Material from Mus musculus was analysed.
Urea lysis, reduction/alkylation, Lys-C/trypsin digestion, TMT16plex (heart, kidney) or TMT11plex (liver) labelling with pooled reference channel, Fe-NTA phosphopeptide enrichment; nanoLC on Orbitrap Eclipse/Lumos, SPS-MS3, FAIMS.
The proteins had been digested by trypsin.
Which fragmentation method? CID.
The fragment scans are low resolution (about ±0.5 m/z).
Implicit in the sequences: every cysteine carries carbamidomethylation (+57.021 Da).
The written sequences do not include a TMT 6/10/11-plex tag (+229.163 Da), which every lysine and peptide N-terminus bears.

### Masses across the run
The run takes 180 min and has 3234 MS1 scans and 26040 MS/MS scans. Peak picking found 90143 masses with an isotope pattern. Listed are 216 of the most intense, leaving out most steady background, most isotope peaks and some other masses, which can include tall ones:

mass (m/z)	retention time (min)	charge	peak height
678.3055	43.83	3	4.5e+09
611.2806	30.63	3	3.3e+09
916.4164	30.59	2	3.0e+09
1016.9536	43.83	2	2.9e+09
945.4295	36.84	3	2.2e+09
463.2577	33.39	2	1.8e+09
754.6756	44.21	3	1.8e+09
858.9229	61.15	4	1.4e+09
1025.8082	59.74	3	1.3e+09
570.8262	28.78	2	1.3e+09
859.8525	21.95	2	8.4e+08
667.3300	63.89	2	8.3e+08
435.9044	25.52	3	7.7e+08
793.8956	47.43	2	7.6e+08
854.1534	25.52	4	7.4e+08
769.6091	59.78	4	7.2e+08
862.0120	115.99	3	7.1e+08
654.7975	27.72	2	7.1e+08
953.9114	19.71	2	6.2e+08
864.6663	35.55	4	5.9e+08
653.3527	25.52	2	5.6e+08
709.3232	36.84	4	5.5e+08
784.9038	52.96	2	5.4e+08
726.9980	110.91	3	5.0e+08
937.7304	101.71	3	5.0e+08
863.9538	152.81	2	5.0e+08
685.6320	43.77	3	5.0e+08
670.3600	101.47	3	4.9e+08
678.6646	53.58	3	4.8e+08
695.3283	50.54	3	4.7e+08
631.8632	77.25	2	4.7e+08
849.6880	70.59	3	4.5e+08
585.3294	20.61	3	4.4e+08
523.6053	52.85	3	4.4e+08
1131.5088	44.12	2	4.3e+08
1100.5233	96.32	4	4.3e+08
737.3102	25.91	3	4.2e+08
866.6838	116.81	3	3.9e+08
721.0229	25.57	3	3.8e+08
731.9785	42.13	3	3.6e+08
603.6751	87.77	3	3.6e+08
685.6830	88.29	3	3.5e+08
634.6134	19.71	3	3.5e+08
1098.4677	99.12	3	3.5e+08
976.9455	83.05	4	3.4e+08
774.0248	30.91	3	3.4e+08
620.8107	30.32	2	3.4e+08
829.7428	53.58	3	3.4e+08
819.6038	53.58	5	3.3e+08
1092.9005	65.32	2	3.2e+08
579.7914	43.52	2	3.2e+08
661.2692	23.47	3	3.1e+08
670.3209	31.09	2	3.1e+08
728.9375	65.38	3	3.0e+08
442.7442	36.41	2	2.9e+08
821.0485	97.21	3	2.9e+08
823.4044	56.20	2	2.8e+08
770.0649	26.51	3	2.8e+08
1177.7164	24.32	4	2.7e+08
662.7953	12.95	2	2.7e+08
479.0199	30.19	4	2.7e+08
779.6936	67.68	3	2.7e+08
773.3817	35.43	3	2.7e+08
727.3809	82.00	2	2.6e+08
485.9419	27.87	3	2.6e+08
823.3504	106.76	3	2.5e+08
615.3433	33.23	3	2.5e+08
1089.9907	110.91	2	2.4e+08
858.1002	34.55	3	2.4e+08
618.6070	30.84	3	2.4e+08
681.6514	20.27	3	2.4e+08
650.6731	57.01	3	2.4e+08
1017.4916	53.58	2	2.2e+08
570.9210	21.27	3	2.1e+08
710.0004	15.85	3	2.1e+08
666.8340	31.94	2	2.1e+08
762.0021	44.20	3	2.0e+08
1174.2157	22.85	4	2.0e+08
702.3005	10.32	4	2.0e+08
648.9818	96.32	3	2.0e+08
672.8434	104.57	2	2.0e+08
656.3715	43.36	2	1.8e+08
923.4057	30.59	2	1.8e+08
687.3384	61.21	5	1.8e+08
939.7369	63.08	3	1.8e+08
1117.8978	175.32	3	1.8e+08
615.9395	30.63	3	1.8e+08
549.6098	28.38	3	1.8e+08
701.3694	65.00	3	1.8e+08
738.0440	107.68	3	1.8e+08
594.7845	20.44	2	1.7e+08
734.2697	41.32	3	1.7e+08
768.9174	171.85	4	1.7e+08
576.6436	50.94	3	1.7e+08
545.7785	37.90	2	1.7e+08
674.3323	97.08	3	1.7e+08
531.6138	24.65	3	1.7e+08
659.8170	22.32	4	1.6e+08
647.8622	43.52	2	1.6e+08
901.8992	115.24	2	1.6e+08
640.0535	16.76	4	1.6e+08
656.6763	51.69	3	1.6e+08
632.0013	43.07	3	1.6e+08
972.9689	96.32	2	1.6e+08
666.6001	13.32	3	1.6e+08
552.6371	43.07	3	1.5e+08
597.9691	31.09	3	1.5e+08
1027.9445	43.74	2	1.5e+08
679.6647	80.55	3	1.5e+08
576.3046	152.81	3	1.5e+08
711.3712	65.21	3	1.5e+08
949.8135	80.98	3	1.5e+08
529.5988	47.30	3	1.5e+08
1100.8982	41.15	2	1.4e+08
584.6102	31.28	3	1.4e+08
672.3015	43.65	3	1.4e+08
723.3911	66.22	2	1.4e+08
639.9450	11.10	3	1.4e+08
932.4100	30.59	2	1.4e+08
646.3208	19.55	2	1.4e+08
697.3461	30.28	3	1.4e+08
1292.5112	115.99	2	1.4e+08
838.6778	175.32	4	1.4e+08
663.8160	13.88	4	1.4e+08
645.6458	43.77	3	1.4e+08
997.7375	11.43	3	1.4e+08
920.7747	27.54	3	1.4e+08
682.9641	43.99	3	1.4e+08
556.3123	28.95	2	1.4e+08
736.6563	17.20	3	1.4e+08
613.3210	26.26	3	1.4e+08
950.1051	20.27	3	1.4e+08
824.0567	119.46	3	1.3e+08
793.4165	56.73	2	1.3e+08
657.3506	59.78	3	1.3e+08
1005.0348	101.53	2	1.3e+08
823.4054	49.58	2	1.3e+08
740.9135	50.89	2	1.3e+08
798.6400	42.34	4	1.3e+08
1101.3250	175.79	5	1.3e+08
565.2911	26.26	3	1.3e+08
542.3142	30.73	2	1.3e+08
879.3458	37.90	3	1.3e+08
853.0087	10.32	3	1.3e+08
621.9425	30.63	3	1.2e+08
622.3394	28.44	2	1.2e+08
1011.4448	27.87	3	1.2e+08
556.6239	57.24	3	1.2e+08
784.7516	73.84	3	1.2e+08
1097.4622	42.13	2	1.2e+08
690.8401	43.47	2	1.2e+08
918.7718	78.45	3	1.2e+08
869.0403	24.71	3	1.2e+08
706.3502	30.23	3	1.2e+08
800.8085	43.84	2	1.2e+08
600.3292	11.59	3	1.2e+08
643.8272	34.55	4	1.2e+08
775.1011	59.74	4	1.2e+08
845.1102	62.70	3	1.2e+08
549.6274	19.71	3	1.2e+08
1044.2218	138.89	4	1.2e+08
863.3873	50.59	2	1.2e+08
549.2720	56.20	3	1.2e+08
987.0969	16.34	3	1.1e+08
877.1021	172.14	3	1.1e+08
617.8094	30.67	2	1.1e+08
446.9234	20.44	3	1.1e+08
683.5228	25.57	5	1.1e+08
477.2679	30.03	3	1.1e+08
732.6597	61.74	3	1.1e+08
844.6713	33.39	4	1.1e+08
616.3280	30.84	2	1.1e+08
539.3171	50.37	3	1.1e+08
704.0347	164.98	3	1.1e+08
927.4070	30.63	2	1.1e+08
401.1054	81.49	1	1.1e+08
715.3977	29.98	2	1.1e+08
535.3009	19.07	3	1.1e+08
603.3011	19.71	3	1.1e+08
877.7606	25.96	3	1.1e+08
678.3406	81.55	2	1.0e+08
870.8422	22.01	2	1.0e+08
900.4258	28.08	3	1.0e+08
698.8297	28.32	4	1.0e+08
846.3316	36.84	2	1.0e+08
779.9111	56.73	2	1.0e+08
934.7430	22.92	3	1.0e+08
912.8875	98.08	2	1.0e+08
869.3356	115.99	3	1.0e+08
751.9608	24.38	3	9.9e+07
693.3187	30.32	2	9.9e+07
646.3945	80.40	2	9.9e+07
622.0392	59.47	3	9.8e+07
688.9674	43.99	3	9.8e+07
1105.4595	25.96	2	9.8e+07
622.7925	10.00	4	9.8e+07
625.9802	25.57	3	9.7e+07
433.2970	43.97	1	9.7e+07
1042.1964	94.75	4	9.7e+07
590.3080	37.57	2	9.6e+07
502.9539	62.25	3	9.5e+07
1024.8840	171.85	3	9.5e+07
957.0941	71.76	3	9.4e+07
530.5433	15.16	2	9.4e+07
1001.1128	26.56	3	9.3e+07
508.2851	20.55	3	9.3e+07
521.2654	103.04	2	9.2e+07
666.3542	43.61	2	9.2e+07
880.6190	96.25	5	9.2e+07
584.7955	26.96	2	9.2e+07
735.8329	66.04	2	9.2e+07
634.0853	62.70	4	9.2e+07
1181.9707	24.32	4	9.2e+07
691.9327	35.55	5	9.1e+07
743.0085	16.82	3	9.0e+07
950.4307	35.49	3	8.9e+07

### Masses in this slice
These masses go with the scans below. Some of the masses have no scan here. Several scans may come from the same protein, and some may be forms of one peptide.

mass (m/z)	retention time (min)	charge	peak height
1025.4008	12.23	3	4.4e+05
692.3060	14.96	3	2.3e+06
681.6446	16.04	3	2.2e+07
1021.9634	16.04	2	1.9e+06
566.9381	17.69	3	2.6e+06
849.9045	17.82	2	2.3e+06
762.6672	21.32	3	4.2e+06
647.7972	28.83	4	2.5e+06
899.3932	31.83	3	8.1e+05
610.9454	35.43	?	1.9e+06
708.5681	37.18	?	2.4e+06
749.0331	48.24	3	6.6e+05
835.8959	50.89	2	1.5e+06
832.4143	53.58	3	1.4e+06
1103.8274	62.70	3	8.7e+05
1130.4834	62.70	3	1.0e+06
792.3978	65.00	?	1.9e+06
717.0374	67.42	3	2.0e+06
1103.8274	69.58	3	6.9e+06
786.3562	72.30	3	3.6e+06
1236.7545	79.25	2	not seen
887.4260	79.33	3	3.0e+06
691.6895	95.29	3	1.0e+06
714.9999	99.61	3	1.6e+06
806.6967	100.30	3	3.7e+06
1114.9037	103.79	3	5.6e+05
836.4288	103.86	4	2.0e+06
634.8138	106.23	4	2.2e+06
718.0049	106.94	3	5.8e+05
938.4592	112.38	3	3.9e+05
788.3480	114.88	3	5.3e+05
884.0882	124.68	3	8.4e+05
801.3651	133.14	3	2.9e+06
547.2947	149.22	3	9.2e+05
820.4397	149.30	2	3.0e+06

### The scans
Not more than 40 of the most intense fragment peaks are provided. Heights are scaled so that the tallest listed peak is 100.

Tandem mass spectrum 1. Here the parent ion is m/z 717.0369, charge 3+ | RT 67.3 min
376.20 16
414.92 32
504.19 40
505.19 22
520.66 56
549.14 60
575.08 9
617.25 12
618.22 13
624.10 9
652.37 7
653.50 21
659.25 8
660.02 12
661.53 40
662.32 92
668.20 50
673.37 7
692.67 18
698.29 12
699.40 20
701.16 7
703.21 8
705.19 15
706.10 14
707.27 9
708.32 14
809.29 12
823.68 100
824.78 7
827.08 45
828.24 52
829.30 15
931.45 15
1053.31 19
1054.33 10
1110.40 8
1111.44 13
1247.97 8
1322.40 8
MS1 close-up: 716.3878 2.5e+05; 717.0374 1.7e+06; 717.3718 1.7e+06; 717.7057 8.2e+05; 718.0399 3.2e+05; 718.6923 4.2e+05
ID: SS[Phospho]ITEPEGPGGPNIQK (more likely than not, 75%) or S[Phospho]SITEPEGPGGPNIQK (less likely, 15%) or SSIT[Phospho]EPEGPGGPNIQK (less likely, 5%)
Positional isomers that this scan does not fully resolve.
Source protein: Apoptosis-stimulating of p53 protein 1 (Ppp1r13b, Q62415)
Annotation (first sequence): 376.20 y1; 414.92 y5^2; 504.19 y2; 520.66 y8^2; 549.14 y9^2; 617.25 y3; 652.37 b11-18^2; 662.32 y11^2; 698.29 b4; 809.29 b5-18; 823.68 b14^2; 827.08 b5; 828.24 y5; 829.30 y5+i; 1053.31 b7; 1054.33 b7+i; 1110.40 b8; 1322.40 y11

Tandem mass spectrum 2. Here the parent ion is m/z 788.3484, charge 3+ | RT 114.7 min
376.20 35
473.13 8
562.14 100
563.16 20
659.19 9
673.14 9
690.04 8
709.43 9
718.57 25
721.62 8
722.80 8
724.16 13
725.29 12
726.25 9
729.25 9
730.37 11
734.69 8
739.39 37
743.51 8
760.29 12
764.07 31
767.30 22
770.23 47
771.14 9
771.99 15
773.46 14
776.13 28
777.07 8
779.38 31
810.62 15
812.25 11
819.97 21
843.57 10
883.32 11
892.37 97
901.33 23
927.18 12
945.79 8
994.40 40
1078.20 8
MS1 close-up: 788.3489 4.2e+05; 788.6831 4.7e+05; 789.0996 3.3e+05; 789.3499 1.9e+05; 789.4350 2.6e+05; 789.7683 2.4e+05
ID: SSSFS[Phospho]SWDDGADSYWK (less likely, 30%) or SS[Phospho]SFSSWDDGADSYWK (less likely, 25%) or SSS[Phospho]FSSWDDGADSYWK (less likely, 20%) or S[Phospho]SSFSSWDDGADSYWK (less likely, 15%)
Positional isomers that this scan does not fully resolve.
Source protein: ADP-ribosylation factor GTPase-activating protein 3 (Arfgap3, Q9D8S3)
Annotation (first sequence): 376.20 y1; 473.13 b3-18; 562.14 y2; 563.16 y2+i; 718.57 b11^2; 767.30 b12-18^2; 776.13 b12^2; 779.38 y11^2; 810.62 b13-18^2; 812.25 y4; 819.97 b13^2; 892.37 b6 or b14-18^2; 901.33 b14^2; 927.18 y5; 945.79 b15-98^2; 994.40 b15^2; 1078.20 b7

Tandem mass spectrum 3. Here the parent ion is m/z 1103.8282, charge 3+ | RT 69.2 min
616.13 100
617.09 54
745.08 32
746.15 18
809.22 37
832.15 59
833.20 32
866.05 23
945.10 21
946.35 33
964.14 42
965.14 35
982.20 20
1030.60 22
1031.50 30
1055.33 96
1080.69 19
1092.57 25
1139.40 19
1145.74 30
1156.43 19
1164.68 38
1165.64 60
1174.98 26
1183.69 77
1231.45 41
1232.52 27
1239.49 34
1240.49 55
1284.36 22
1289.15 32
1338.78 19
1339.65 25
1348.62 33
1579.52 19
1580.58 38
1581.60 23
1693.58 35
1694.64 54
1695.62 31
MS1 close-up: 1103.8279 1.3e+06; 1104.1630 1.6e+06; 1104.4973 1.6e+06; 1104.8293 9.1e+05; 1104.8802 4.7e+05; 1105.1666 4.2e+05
ID: GDGGST[Phospho]PTPGDSLQNPDTASEALSEPESQR (about even, 55%) or GDGGS[Phospho]TPTPGDSLQNPDTASEALSEPESQR (less likely, 25%) or GDGGSTPT[Phospho]PGDSLQNPDTASEALSEPESQR (less likely, 10%)
Positional isomers that this scan does not fully resolve.
Source protein: Mitoguardin 2 (Miga2, Q8BK03)
Annotation (first sequence): 616.13 y5; 617.09 y5+i; 745.08 y6; 746.15 y6+i; 809.22 y15^2; 832.15 y7; 833.20 y7+i; 866.05 y16^2; 982.20 b8; 1164.68 y22^2; 1239.49 b23^2; 1240.49 b12-98; 1348.62 y26-98^2; 1579.52 b14; 1693.58 b15

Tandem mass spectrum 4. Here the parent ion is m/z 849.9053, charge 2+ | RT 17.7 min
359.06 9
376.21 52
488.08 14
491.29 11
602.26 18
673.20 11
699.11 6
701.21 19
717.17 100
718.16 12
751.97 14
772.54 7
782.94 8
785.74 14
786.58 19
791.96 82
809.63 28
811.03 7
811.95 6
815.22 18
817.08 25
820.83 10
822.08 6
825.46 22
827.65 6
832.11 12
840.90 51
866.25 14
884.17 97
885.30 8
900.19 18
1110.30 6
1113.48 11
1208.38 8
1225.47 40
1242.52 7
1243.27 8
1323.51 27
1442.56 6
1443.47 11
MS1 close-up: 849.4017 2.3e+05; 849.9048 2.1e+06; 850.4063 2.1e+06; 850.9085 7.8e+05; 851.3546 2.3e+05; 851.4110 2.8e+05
ID: EENVNS[Phospho]PEDK (almost certain, 99%)
Source protein: Transcriptional regulator ATRX (Atrx, Q61687)
Annotation: 359.06 b1; 376.21 y1; 488.08 b2; 491.29 y2; 602.26 b3; 673.20 a4; 699.11 y4-18; 701.21 b4; 717.17 y4; 718.16 y4+i; 815.22 b5; 840.90 p-18^2; 866.25 y5-18; 884.17 y5; 885.30 y5+i; 900.19 y6-98; 1110.30 b8-98; 1113.48 y8-98; 1208.38 b8; 1225.47 b9-98; 1242.52 y9-98; 1323.51 b9 or y9-17

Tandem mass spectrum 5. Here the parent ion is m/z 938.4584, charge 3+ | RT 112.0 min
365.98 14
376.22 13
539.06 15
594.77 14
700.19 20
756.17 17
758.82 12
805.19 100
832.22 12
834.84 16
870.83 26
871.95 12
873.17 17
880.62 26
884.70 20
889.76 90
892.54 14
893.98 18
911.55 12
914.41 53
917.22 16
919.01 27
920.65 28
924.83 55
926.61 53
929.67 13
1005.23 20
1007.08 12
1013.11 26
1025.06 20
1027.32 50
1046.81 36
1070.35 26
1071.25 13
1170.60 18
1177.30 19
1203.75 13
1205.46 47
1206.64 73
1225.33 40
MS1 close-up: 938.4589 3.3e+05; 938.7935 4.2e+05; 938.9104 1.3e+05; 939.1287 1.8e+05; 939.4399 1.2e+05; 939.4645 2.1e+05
ID: PLPPSYGTYPSSGPLGPGSTS[Phospho]SLER (less likely, 20%) or PLPPSYGTYPSSGPLGPGSTSS[Phospho]LER (less likely, 20%) or PLPPSYGTYPSSGPLGPGS[Phospho]TSSLER (less likely, 20%) or PLPPSYGTYPSSGPLGPGST[Phospho]SSLER (less likely, 10%)
Positional isomers that this scan does not fully resolve.
Source protein: Apoptosis-stimulating of p53 protein 1 (Ppp1r13b, Q62415), if the peptide is right
Annotation (first sequence): 756.17 y15^2 or y16-98^2; 805.19 y16^2; 1046.81 y20^2; 1070.35 y10; 1071.25 y10+i; 1205.46 b9; 1206.64 b23-98^2

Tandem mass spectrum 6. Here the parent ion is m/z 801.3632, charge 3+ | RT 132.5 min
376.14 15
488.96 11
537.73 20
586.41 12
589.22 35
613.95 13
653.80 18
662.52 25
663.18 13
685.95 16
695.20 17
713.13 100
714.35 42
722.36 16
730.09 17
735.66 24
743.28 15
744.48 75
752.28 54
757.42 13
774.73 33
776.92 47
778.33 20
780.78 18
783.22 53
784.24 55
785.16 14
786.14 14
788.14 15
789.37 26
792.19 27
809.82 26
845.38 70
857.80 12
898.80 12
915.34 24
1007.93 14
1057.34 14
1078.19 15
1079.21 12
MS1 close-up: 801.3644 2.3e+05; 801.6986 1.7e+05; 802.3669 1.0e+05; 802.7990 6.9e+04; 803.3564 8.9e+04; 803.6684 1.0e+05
ID: AYS[Phospho]FCGTVEYMAPEVVNR (about even, 50%) or AY[Phospho]SFCGTVEYMAPEVVNR (about even, 40%)
Positional isomers that this scan does not fully resolve.
Source protein: Ribosomal protein S6 kinase alpha-3 (Rps6ka3, P18654) (or a close relative)
Annotation (first sequence): 613.95 b9-98^2; 653.80 y11^2 or b9-18^2; 662.52 b9^2; 713.13 y6; 744.48 b10^2; 778.33 b4; 784.24 y7; 785.16 y7+i; 809.82 b11^2; 845.38 b12^2; 915.34 y8; 1007.93 b15^2; 1057.34 b16^2; 1078.19 b7-18 or y9

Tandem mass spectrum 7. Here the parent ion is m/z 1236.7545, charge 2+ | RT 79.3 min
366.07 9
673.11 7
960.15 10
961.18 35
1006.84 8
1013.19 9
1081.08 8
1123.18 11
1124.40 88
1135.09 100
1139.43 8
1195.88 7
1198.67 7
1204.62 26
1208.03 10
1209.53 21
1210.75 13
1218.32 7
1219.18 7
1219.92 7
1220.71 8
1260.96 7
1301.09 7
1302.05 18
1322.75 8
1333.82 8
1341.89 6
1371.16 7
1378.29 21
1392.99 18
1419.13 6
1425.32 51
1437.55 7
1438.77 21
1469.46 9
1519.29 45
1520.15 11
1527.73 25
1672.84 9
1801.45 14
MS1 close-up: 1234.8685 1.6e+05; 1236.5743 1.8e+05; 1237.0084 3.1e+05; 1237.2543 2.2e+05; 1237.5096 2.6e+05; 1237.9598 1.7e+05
ID: unassigned

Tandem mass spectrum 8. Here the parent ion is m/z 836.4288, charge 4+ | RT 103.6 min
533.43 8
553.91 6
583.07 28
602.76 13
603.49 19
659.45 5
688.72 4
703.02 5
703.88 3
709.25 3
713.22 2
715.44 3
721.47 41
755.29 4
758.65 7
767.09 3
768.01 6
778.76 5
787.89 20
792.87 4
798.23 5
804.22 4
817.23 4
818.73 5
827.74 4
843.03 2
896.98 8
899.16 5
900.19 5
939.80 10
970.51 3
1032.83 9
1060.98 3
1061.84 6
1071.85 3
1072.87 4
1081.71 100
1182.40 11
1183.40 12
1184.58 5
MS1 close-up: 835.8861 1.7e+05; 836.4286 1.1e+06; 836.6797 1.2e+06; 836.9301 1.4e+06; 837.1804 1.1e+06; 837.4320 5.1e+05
ID: EPEQEGPSVPGEGSTVESLPRPLS[Phospho]PTK (highly likely, 85%) or EPEQEGPSVPGEGSTVESLPRPLSPT[Phospho]K (less likely, 10%)
Positional isomers that this scan does not fully resolve.
Source protein: Apoptosis-stimulating of p53 protein 1 (Ppp1r13b, Q62415)
Annotation (first sequence): 553.91 y8-98^2; 602.76 y8^2; 721.47 y18^3 or y19-98^3; 818.73 y13-98^2; 939.80 y15^2; 1032.83 y17^2; 1182.40 b9

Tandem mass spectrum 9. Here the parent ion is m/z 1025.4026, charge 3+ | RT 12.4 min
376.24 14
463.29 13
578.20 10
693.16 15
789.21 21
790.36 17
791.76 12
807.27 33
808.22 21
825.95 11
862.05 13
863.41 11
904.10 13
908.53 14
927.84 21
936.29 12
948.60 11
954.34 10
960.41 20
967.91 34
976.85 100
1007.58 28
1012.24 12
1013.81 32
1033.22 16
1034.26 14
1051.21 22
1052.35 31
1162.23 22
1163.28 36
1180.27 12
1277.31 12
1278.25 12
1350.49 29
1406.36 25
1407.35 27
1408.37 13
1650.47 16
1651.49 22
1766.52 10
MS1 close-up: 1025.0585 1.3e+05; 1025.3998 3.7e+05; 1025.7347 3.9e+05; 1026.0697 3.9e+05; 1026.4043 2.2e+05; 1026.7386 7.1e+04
ID: EGDEEDEEDEDEDEEDENDDSK (almost certain, 99%)
Source protein: Transcriptional regulator ATRX (Atrx, Q61687)
Annotation: 376.24 y1; 463.29 y2; 578.20 y3; 693.16 y4; 789.21 b5; 807.27 y5; 808.22 y5+i; 825.95 b12^2 or y12-18^2; 904.10 b6; 936.29 y6; 1012.24 b15^2 or y15-18^2; 1033.22 b7; 1051.21 y7; 1162.23 b8; 1163.28 y8-17; 1180.27 y8; 1277.31 b9; 1278.25 b9+i; 1406.36 b10; 1407.35 y10-17; 1408.37 y10-17+i; 1650.47 b12; 1651.49 y12-17

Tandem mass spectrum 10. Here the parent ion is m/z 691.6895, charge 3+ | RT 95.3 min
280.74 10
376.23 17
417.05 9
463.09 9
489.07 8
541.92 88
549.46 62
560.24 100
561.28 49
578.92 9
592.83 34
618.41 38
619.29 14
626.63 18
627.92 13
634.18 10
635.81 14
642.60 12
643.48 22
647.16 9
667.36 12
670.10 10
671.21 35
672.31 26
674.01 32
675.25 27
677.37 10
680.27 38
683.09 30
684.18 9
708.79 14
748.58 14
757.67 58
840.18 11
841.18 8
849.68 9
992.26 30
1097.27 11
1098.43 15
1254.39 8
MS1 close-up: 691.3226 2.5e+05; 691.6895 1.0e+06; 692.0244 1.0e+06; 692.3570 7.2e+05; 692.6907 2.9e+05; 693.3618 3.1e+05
ID: SNDTLS[Phospho]GISSIEPSK (about even, 45%) or S[Phospho]NDTLSGISSIEPSK (less likely, 25%) or SNDT[Phospho]LSGISSIEPSK (less likely, 15%)
Positional isomers that this scan does not fully resolve.
Source protein: Mitoguardin 2 (Miga2, Q8BK03)
Annotation (first sequence): 280.74 y3^2; 376.23 y1; 463.09 y2; 489.07 y7^2; 549.46 b8^2; 560.24 y3; 561.28 y3+i; 592.83 b9^2; 647.16 b4; 708.79 b12-98^2; 748.58 b12-18^2; 757.67 b12^2; 849.68 b14^2

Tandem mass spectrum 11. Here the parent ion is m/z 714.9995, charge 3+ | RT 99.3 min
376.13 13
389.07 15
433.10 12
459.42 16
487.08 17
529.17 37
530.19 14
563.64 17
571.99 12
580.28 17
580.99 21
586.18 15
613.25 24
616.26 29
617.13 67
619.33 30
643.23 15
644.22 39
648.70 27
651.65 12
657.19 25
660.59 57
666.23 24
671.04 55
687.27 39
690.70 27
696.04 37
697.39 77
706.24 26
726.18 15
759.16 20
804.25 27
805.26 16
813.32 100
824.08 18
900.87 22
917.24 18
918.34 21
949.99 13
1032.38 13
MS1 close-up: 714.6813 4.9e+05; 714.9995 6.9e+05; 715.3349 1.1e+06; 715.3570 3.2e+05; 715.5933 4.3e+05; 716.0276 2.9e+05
ID: DIQAFLNQCGAS[Phospho]PGEAR (highly likely, 90%)
Source protein: N-acetylglutamate synthase, mitochondrial (Nags, Q8R4H7)
Annotation: 529.17 y5; 530.19 y5+i; 580.28 b8^2; 586.18 b3; 657.19 b4; 660.59 b9^2; 696.04 y6; 726.18 y8-98; 804.25 b5; 805.26 b5+i; 824.08 y8; 917.24 b6

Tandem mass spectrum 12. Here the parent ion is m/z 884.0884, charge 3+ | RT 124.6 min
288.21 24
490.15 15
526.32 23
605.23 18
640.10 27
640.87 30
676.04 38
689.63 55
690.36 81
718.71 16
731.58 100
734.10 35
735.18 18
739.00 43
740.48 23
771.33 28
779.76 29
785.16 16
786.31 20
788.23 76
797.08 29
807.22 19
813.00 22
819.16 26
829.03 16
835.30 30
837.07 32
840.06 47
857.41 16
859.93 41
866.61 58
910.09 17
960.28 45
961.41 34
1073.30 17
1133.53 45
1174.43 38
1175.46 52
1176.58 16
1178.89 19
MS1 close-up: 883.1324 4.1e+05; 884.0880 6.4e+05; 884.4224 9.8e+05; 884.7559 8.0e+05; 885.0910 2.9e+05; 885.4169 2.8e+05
ID: EEIS[Phospho]DHENNVTILLEDSDLR (almost certain, 99%)
Source protein: Transcriptional regulator ATRX (Atrx, Q61687)
Annotation: 288.21 y2; 490.15 y4; 526.32 b7-98^2; 605.23 y5; 640.10 b9-98^2; 689.63 b10-98^2 or b9^2; 734.10 y6; 735.18 y6+i; 739.00 b10^2; 740.48 b11-98^2; 785.16 b5-98; 797.08 b12-98^2; 807.22 y14-17^2 or y14-18^2; 910.09 b14-98^2; 960.28 y8; 961.41 y8+i; 1073.30 y9; 1174.43 y10

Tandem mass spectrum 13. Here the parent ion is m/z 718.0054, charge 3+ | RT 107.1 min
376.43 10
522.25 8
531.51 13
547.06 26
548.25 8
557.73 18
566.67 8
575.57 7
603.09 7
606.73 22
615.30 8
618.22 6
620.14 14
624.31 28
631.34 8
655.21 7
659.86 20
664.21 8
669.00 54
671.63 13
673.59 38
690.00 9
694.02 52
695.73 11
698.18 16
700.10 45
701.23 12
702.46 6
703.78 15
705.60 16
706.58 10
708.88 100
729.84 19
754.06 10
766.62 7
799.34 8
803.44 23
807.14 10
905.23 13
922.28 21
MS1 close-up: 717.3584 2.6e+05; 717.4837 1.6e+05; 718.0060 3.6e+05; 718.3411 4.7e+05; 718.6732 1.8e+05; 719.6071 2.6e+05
ID: LSTSSSISS[Phospho]ADLFDEQR (less likely, 30%) or LSTSSS[Phospho]ISSADLFDEQR (less likely, 25%) or LSTSSSIS[Phospho]SADLFDEQR (less likely, 20%) or LSTSS[Phospho]SISSADLFDEQR (less likely, 10%)
Positional isomers that this scan does not fully resolve.
Source protein: ADP-ribosylation factor GTPase-activating protein 3 (Arfgap3, Q9D8S3)
Annotation (first sequence): 547.06 y4; 548.25 y4+i; 566.67 b10-98^2; 606.73 b10-18^2; 618.22 b4; 624.31 y10^2 or b11-98^2; 664.21 b11-18^2; 673.59 b11^2; 694.02 y5; 729.84 b12^2; 803.44 b13^2; 807.14 y6; 922.28 y7

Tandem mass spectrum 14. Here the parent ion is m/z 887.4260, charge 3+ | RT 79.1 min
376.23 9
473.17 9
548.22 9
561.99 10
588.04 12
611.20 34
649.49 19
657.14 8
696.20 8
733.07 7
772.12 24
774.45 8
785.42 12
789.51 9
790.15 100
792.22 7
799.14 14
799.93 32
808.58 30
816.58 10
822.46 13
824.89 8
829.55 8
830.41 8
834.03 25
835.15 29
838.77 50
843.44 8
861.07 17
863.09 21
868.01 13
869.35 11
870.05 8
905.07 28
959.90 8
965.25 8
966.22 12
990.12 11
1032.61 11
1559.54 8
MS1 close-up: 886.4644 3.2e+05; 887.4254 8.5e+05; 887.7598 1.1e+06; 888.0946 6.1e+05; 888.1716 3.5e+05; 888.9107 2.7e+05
ID: SCSVTDTVAEQAHLPPPST[Phospho]PTR (less likely, 25%) or SCSVTDTVAEQAHLPPPS[Phospho]TPTR (less likely, 15%) or SCSVTDTVAEQAHLPPPSTPT[Phospho]R (less likely, 5%) or SCS[Phospho]VTDTVAEQAHLPPPSTPTR (less likely, 5%)
Positional isomers that this scan does not fully resolve.
Source protein: E3 ubiquitin-protein ligase NEDD4-like (Nedd4l, Q8CFI0), if the peptide is right
Annotation (first sequence): 792.22 y15-98^2; 808.58 b13^2; 835.15 y7

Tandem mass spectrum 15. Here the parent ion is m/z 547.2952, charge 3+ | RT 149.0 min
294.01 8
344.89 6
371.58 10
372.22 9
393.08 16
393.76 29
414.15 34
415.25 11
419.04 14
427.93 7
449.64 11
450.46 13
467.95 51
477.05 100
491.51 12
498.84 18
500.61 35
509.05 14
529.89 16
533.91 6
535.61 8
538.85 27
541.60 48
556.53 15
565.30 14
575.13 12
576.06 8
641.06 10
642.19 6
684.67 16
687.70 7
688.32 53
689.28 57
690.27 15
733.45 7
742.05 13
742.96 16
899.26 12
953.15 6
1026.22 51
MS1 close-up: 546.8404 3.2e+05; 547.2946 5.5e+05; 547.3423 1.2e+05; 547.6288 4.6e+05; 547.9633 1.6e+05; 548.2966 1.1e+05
ID: TLMLPLTEGS[Phospho]LR (highly likely, 90%) or TLMLPLT[Phospho]EGSLR (less likely, 5%)
Positional isomers that this scan does not fully resolve.
Source protein: Mitoguardin 2 (Miga2, Q8BK03)
Annotation (first sequence): 371.58 y6^2; 414.15 y4-98; 415.25 y4-98+i; 449.64 b6^2; 477.05 y8^2; 500.61 b7^2; 565.30 b8^2; 575.13 b3; 641.06 y5; 684.67 b11-98^2; 688.32 b4; 733.45 b11^2; 742.05 y6

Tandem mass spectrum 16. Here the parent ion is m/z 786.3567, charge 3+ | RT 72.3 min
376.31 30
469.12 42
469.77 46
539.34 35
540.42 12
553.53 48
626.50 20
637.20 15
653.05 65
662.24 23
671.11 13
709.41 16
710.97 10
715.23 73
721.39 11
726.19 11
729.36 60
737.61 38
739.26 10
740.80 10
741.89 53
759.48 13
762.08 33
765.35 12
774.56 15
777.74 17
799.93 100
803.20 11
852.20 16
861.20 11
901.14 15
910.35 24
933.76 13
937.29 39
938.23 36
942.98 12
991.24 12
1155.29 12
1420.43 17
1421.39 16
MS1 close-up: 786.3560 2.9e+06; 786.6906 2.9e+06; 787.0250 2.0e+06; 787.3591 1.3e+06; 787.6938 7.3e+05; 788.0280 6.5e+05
ID: TTS[Phospho]TSNPSS[Phospho]PAPDWYK (less likely, 20%) or TTSTS[Phospho]NPSS[Phospho]PAPDWYK (less likely, 15%) or TTST[Phospho]SNPSS[Phospho]PAPDWYK (less likely, 10%) or TT[Phospho]STSNPSS[Phospho]PAPDWYK (less likely, 10%)
Positional isomers that this scan does not fully resolve.
Source protein: Transcriptional regulator ATRX (Atrx, Q61687), if the peptide is right
Annotation (first sequence): 376.31 y1; 469.12 y5^2; 539.34 y2; 540.42 y2+i; 553.53 y7^2; 626.50 b10-98^2 or b9^2; 637.20 y8^2; 662.24 b11-98^2; 710.97 b11^2; 759.48 b12^2; 803.20 b6-98; 861.20 b14-98^2; 910.35 b14^2; 937.29 y5; 991.24 b15^2; 1420.43 b11; 1421.39 b11+i

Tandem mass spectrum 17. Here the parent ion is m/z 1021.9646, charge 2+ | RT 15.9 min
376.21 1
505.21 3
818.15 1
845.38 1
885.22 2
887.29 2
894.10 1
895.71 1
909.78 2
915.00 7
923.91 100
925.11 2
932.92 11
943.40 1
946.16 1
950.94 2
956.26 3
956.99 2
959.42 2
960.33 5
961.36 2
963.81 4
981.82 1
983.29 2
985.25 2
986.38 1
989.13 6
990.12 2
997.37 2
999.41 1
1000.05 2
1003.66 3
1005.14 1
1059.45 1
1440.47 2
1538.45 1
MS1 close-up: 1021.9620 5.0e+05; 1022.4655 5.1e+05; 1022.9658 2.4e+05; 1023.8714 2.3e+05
ID: KEEDS[Phospho]S[Phospho]EDEK (highly likely, 90%)
Source protein: Transcriptional regulator ATRX (Atrx, Q61687)
Annotation: 376.21 y1; 505.21 y2; 960.33 b4; 961.36 b4+i; 985.25 y6-98; 986.38 y6-98+i; 1440.47 b8-98

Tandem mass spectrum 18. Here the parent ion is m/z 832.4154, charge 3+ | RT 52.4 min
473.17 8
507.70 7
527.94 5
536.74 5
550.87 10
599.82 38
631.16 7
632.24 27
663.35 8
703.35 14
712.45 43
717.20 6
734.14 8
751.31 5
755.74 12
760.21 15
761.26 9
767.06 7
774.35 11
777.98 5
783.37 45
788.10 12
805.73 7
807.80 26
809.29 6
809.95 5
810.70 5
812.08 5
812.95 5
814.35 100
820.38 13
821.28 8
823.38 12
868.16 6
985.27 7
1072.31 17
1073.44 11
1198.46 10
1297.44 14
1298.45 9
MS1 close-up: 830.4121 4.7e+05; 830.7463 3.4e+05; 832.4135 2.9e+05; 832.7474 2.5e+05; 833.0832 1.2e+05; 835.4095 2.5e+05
ID: DTLSNPQSPQPSPYNS[Phospho]PK (highly likely, 85%) or DTLSNPQSPQPSPY[Phospho]NSPK (less likely, 10%)
Positional isomers that this scan does not fully resolve.
Source protein: E3 ubiquitin-protein ligase NEDD4-like (Nedd4l, Q8CFI0)
Annotation (first sequence): 473.17 y2; 507.70 y6^2; 599.82 y8^2; 663.35 y10-98^2; 703.35 y10-18^2; 712.45 y10^2; 755.74 y11^2; 760.21 b5; 761.26 b5+i; 810.70 y12-18^2; 820.38 y12^2; 868.16 y13^2; 985.27 b7; 1072.31 b8; 1073.44 b8+i; 1198.46 y8; 1297.44 b10; 1298.45 b10+i

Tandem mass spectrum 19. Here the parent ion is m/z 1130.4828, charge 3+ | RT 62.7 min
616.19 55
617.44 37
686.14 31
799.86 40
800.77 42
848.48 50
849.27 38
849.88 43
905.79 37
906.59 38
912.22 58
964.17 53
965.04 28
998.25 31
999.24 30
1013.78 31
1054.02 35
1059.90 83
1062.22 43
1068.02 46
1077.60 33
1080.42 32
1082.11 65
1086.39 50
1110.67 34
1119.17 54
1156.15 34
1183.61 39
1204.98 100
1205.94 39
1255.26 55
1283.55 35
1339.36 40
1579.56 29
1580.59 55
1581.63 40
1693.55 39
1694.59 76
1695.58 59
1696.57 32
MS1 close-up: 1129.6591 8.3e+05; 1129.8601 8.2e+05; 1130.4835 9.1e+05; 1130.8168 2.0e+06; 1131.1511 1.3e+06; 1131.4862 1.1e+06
ID: GDGGST[Phospho]PTPGDSLQNPDTASEALS[Phospho]EPESQR (less likely, 35%) or GDGGS[Phospho]TPTPGDSLQNPDTASEALS[Phospho]EPESQR (less likely, 20%) or GDGGSTPT[Phospho]PGDSLQNPDTASEALS[Phospho]EPESQR (less likely, 10%) or GDGGST[Phospho]PTPGDSLQNPDTASEALSEPES[Phospho]QR (less likely, 5%)
Positional isomers that this scan does not fully resolve.
Source protein: Mitoguardin 2 (Miga2, Q8BK03), if the peptide is right
Annotation (first sequence): 616.19 y5; 686.14 b6-98; 905.79 y16^2; 912.22 y7; 1156.15 y21^2; 1204.98 y22^2; 1255.26 y23^2; 1579.56 b14; 1693.55 b15

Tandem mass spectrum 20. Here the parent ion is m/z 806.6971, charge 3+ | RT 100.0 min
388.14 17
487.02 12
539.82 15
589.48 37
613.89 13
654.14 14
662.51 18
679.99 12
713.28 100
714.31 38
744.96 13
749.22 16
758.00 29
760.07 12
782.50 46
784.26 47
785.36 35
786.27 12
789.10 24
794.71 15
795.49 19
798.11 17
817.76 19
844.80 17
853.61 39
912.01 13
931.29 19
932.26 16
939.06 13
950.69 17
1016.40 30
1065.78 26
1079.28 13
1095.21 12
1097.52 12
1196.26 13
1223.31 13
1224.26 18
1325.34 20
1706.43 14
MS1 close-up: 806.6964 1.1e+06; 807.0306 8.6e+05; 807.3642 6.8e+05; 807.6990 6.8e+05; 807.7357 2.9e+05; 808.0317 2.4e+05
ID: AYS[Phospho]FCGTVEYM[Oxidation]APEVVNR (more likely than not, 65%) or AYSFCGT[Phospho]VEYM[Oxidation]APEVVNR (less likely, 15%)
Positional isomers that this scan does not fully resolve.
Source protein: Ribosomal protein S6 kinase alpha-3 (Rps6ka3, P18654) (or a close relative), if the peptide is right
Annotation (first sequence): 388.14 y3; 487.02 y4; 613.89 b9-98^2; 662.51 b9^2; 713.28 y6; 714.31 y6+i; 760.07 b4-18; 784.26 y7; 817.76 b11^2; 853.61 b12^2; 931.29 y8; 1016.40 b16-98^2 or b15^2; 1065.78 b16^2; 1097.52 b8-98; 1223.31 y10

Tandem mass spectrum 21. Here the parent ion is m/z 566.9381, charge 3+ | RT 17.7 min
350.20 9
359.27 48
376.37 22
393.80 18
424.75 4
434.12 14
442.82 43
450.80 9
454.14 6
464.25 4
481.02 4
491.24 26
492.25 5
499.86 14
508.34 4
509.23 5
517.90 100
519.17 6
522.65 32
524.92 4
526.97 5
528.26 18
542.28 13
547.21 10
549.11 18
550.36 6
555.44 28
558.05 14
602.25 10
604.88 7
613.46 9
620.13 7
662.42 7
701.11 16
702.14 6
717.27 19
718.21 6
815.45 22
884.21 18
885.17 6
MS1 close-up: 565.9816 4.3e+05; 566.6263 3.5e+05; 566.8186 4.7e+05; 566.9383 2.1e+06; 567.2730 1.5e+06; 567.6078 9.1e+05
The same neutral mass as scan 4, at another charge and at about the same time. Shared peaks include scan 4's b3, b5, y1, y2, y4 and y5.
ID: EENVNS[Phospho]PEDK (almost certain, 99%)
Source protein: Transcriptional regulator ATRX (Atrx, Q61687)
Annotation: 359.27 b1 or y4^2; 376.37 y1; 393.80 y5-98^2; 442.82 y5^2 or b6-98^2; 450.80 y6-98^2; 491.24 y2; 492.25 y2+i; 499.86 y6^2; 549.11 y7^2; 602.25 b3; 604.88 b8^2; 613.46 b9-98^2; 620.13 y3; 717.27 y4; 718.21 y4+i; 815.45 b5; 884.21 y5; 885.17 y5+i

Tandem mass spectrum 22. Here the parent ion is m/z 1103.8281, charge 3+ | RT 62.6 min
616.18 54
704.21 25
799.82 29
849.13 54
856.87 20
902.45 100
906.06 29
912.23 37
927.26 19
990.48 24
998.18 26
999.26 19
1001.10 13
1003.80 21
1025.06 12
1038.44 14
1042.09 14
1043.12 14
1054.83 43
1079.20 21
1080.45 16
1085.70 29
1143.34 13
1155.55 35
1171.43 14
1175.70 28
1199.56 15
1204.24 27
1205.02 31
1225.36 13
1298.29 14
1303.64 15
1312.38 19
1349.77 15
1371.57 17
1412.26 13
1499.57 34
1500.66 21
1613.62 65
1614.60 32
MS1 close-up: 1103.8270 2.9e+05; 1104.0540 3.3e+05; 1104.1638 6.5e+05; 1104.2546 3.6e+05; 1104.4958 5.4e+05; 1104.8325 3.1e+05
ID: GDGGSTPTPGDSLQNPDTASEALS[Phospho]EPESQR (more likely than not, 80%) or GDGGSTPTPGDSLQNPDTASEALSEPES[Phospho]QR (less likely, 5%)
Positional isomers that this scan does not fully resolve.
Source protein: Mitoguardin 2 (Miga2, Q8BK03)
Annotation (first sequence): 616.18 y5; 704.21 b6; 799.82 y15-98^2; 849.13 y15^2; 856.87 y16-98^2; 902.45 b8; 906.06 y16^2; 912.23 y7; 927.26 y8-98; 990.48 b19-18^2; 1038.44 b10-18; 1043.12 b20^2; 1143.34 b22^2 or a11; 1155.55 y22-98^2 or y21^2; 1171.43 b11; 1199.56 b23^2; 1204.24 y22^2; 1225.36 y10; 1303.64 y24^2; 1312.38 y11; 1371.57 b13; 1499.57 b14; 1500.66 b14+i; 1613.62 b15; 1614.60 b15+i

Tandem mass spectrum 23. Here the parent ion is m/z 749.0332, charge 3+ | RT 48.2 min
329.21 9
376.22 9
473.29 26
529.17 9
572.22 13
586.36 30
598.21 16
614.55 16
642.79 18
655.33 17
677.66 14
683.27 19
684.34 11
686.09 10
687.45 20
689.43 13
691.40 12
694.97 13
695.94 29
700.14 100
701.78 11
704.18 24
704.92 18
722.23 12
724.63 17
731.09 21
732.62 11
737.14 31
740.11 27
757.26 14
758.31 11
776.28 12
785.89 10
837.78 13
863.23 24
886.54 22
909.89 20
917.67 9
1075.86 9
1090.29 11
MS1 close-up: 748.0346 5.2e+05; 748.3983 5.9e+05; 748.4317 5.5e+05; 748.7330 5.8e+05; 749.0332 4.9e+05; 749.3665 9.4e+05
ID: VPVASPS[Phospho]AHNISSSSGAPDR (more likely than not, 75%) or VPVAS[Phospho]PSAHNISSSSGAPDR (less likely, 10%)
Positional isomers that this scan does not fully resolve.
Source protein: Serine/threonine-protein kinase MARK2 (Mark2, Q05512)
Annotation (first sequence): 329.21 b1; 529.17 b9-98^2; 586.36 b10-98^2; 614.55 y12^2; 642.79 b11-98^2; 655.33 a5; 683.27 b5; 684.34 b5+i; 689.43 y7; 776.28 y8; 863.23 y9; 1090.29 y11

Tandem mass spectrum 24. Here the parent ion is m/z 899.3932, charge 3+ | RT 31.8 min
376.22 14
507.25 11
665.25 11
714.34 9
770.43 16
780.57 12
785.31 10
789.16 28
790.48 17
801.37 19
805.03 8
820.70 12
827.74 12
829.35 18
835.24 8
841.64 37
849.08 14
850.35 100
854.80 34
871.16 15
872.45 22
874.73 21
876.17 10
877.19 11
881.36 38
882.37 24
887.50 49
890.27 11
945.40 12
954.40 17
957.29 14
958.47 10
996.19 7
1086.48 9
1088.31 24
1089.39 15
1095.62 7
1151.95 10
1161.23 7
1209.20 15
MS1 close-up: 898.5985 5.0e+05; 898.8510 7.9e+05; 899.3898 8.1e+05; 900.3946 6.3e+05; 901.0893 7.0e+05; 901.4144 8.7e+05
ID: QTESNPAMSNS[Phospho]DEESN[Deamidated]GTMK (about even, 45%) or QTESNPAMSNSDEES[Phospho]NGTMK isolated at M+1 (less likely, 15%) or QTESNPAMS[Phospho]NSDEESNGTMK isolated at M+1 (less likely, 10%) or QTESNPAMSNS[Phospho]DEESNGTMK isolated at M+1 (less likely, 10%)
Source protein: Transcriptional regulator ATRX (Atrx, Q61687), if the peptide is right
Annotation (first sequence): 376.22 y1; 507.25 y2; 665.25 y4; 789.16 b5; 805.03 y12^2; 841.64 b13-18^2; 850.35 b13^2 or y6-17; 945.40 y15-18^2; 954.40 y15^2; 957.29 b7; 958.47 b7+i; 996.19 y7; 1086.48 b18-18^2; 1088.31 b8; 1089.39 b8+i; 1095.62 b18^2; 1151.95 b19-18^2

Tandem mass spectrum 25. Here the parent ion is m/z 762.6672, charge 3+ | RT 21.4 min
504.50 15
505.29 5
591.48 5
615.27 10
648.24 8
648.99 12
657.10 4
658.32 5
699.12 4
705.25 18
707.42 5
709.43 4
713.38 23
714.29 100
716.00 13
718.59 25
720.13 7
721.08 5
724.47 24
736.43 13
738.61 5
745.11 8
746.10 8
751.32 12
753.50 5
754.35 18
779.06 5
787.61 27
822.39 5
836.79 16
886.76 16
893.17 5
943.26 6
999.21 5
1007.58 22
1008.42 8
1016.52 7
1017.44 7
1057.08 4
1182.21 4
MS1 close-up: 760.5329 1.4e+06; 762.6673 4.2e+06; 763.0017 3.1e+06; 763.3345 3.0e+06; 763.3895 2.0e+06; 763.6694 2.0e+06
ID: RQNYSESSNYDS[Phospho]ELER (almost certain, 98%)
Source protein: Transcriptional regulator ATRX (Atrx, Q61687)
Annotation: 504.50 b6^2 or y8-98^2; 615.27 y5-98; 648.24 b9^2; 705.25 y11^2; 713.38 y5; 787.61 b11^2; 886.76 y14^2 or b13-98^2; 943.26 b14-98^2; 1007.58 b6 or b15-98^2

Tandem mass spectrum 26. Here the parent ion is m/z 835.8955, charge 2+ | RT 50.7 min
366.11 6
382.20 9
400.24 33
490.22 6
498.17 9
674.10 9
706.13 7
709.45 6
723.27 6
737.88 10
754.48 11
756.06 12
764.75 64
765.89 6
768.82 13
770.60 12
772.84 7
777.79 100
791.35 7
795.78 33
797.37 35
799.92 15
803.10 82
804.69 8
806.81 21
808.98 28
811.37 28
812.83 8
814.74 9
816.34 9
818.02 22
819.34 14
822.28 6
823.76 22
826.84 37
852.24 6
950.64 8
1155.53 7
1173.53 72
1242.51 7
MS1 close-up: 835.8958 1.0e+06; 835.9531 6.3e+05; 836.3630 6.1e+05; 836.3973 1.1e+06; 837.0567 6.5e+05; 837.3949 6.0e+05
ID: TS[Phospho]PQELSEEVSR (almost certain, 98%)
Source protein: E3 ubiquitin-protein ligase NEDD4-like (Nedd4l, Q8CFI0)
Annotation: 400.24 b2-98; 490.22 y4; 498.17 b2; 723.27 b4; 754.48 b5-98; 819.34 y7; 826.84 p-18^2; 852.24 b5; 1155.53 y10-18; 1173.53 y10; 1242.51 y11-98

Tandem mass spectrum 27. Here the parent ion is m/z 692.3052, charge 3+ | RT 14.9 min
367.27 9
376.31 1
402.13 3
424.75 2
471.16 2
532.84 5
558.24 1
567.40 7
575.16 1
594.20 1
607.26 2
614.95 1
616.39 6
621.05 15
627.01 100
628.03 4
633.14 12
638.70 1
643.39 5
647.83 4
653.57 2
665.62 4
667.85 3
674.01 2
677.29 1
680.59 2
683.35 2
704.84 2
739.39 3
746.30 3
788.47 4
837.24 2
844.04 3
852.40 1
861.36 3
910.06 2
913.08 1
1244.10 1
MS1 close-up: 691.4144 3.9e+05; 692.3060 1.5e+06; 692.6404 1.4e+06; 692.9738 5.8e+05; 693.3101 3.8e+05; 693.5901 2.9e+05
ID: GDS[Phospho]CDS[Phospho]SEDKK (highly likely, 90%) or GDS[Phospho]CDSS[Phospho]EDKK (less likely, 10%)
Positional isomers that this scan does not fully resolve.
Source protein: Transcriptional regulator ATRX (Atrx, Q61687)
Annotation (first sequence): 367.27 y2^2; 402.13 b2; 532.84 y5^2; 567.40 y6-98^2; 616.39 y6^2; 674.01 y7^2; 746.30 b5-98; 788.47 y9-98^2

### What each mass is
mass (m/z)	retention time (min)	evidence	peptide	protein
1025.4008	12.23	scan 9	EGDEEDEEDEDEDEEDENDDSK	Atrx
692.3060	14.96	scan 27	GDS[Phospho]CDS[Phospho]SEDKK (site uncertain)	Atrx
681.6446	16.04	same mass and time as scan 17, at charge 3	KEEDS[Phospho]S[Phospho]EDEK	Atrx
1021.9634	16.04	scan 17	KEEDS[Phospho]S[Phospho]EDEK	Atrx
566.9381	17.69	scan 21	EENVNS[Phospho]PEDK	Atrx
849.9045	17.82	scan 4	EENVNS[Phospho]PEDK	Atrx
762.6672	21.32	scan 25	RQNYSESSNYDS[Phospho]ELER	Atrx
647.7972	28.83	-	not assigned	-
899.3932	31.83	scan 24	QTESNPAMSNS[Phospho]DEESN[Deamidated]GTMK (only a guess)	Atrx, if the peptide is right
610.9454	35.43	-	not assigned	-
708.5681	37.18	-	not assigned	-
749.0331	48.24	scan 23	VPVASPS[Phospho]AHNISSSSGAPDR (site uncertain)	Mark2
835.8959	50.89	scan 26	TS[Phospho]PQELSEEVSR	Nedd4l
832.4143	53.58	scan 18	DTLSNPQSPQPSPYNS[Phospho]PK (site uncertain)	Nedd4l
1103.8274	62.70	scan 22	GDGGSTPTPGDSLQNPDTASEALS[Phospho]EPESQR (site uncertain)	Miga2
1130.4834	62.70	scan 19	GDGGST[Phospho]PTPGDSLQNPDTASEALS[Phospho]EPESQR (only a guess)	Miga2, if the peptide is right
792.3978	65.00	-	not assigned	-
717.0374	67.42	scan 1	SS[Phospho]ITEPEGPGGPNIQK (site uncertain)	Ppp1r13b
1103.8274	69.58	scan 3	GDGGST[Phospho]PTPGDSLQNPDTASEALSEPESQR (site uncertain)	Miga2
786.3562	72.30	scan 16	TTS[Phospho]TSNPSS[Phospho]PAPDWYK (only a guess)	Atrx, if the peptide is right
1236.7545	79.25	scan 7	not assigned	-
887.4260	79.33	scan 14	SCSVTDTVAEQAHLPPPST[Phospho]PTR (only a guess)	Nedd4l, if the peptide is right
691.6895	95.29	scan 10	SNDTLS[Phospho]GISSIEPSK (site uncertain)	Miga2
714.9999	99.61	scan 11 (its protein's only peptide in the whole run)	DIQAFLNQCGAS[Phospho]PGEAR	Nags (rests on one peptide)
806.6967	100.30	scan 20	AYS[Phospho]FCGTVEYM[Oxidation]APEVVNR (uncertain)	Rps6ka3 (or a close relative), if the peptide is right
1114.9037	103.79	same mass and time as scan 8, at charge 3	EPEQEGPSVPGEGSTVESLPRPLS[Phospho]PTK (site uncertain)	Ppp1r13b
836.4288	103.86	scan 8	EPEQEGPSVPGEGSTVESLPRPLS[Phospho]PTK (site uncertain)	Ppp1r13b
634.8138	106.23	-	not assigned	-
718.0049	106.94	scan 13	LSTSSSISS[Phospho]ADLFDEQR (site uncertain)	Arfgap3
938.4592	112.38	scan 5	PLPPSYGTYPSSGPLGPGSTS[Phospho]SLER (only a guess)	Ppp1r13b, if the peptide is right
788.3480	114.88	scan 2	SSSFS[Phospho]SWDDGADSYWK (site uncertain)	Arfgap3
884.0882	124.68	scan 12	EEIS[Phospho]DHENNVTILLEDSDLR	Atrx
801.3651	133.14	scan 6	AYS[Phospho]FCGTVEYMAPEVVNR (site uncertain)	Rps6ka3 (or a close relative)
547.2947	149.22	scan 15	TLMLPLTEGS[Phospho]LR (site uncertain)	Miga2
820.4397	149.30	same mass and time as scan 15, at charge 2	TLMLPLTEGS[Phospho]LR (site uncertain)	Miga2

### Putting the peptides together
- Scans 1 and 8: 2 peptides of Apoptosis-stimulating of p53 protein 1 (Ppp1r13b, Q62415). These scans cover residues 646-672 and 707-722 of its 1087 residues. Scan 5 may belong here too.
- Scans 2 and 13: 2 peptides of ADP-ribosylation factor GTPase-activating protein 3 (Arfgap3, Q9D8S3). These scans cover residues 372-387 and 457-473 of its 523 residues.
- Scans 3, 10, 15 and 22: 3 peptides of Mitoguardin 2 (Miga2, Q8BK03). These scans cover residues 116-130, 201-230 and 267-278 of its 593 residues. Scan 19 may belong here too.
- Scans 4, 9, 12, 17, 21, 25 and 27: 6 peptides of Transcriptional regulator ATRX (Atrx, Q61687). These scans cover residues 623-642, 790-805, 824-833, 907-916, 1051-1061 and 1435-1456 of its 2476 residues. Scans 16 and 24 may belong here too.
- Scans 18 and 26: 2 peptides of E3 ubiquitin-protein ligase NEDD4-like (Nedd4l, Q8CFI0). These scans cover residues 331-342 and 501-518 of its 1004 residues. Scan 14 may belong here too.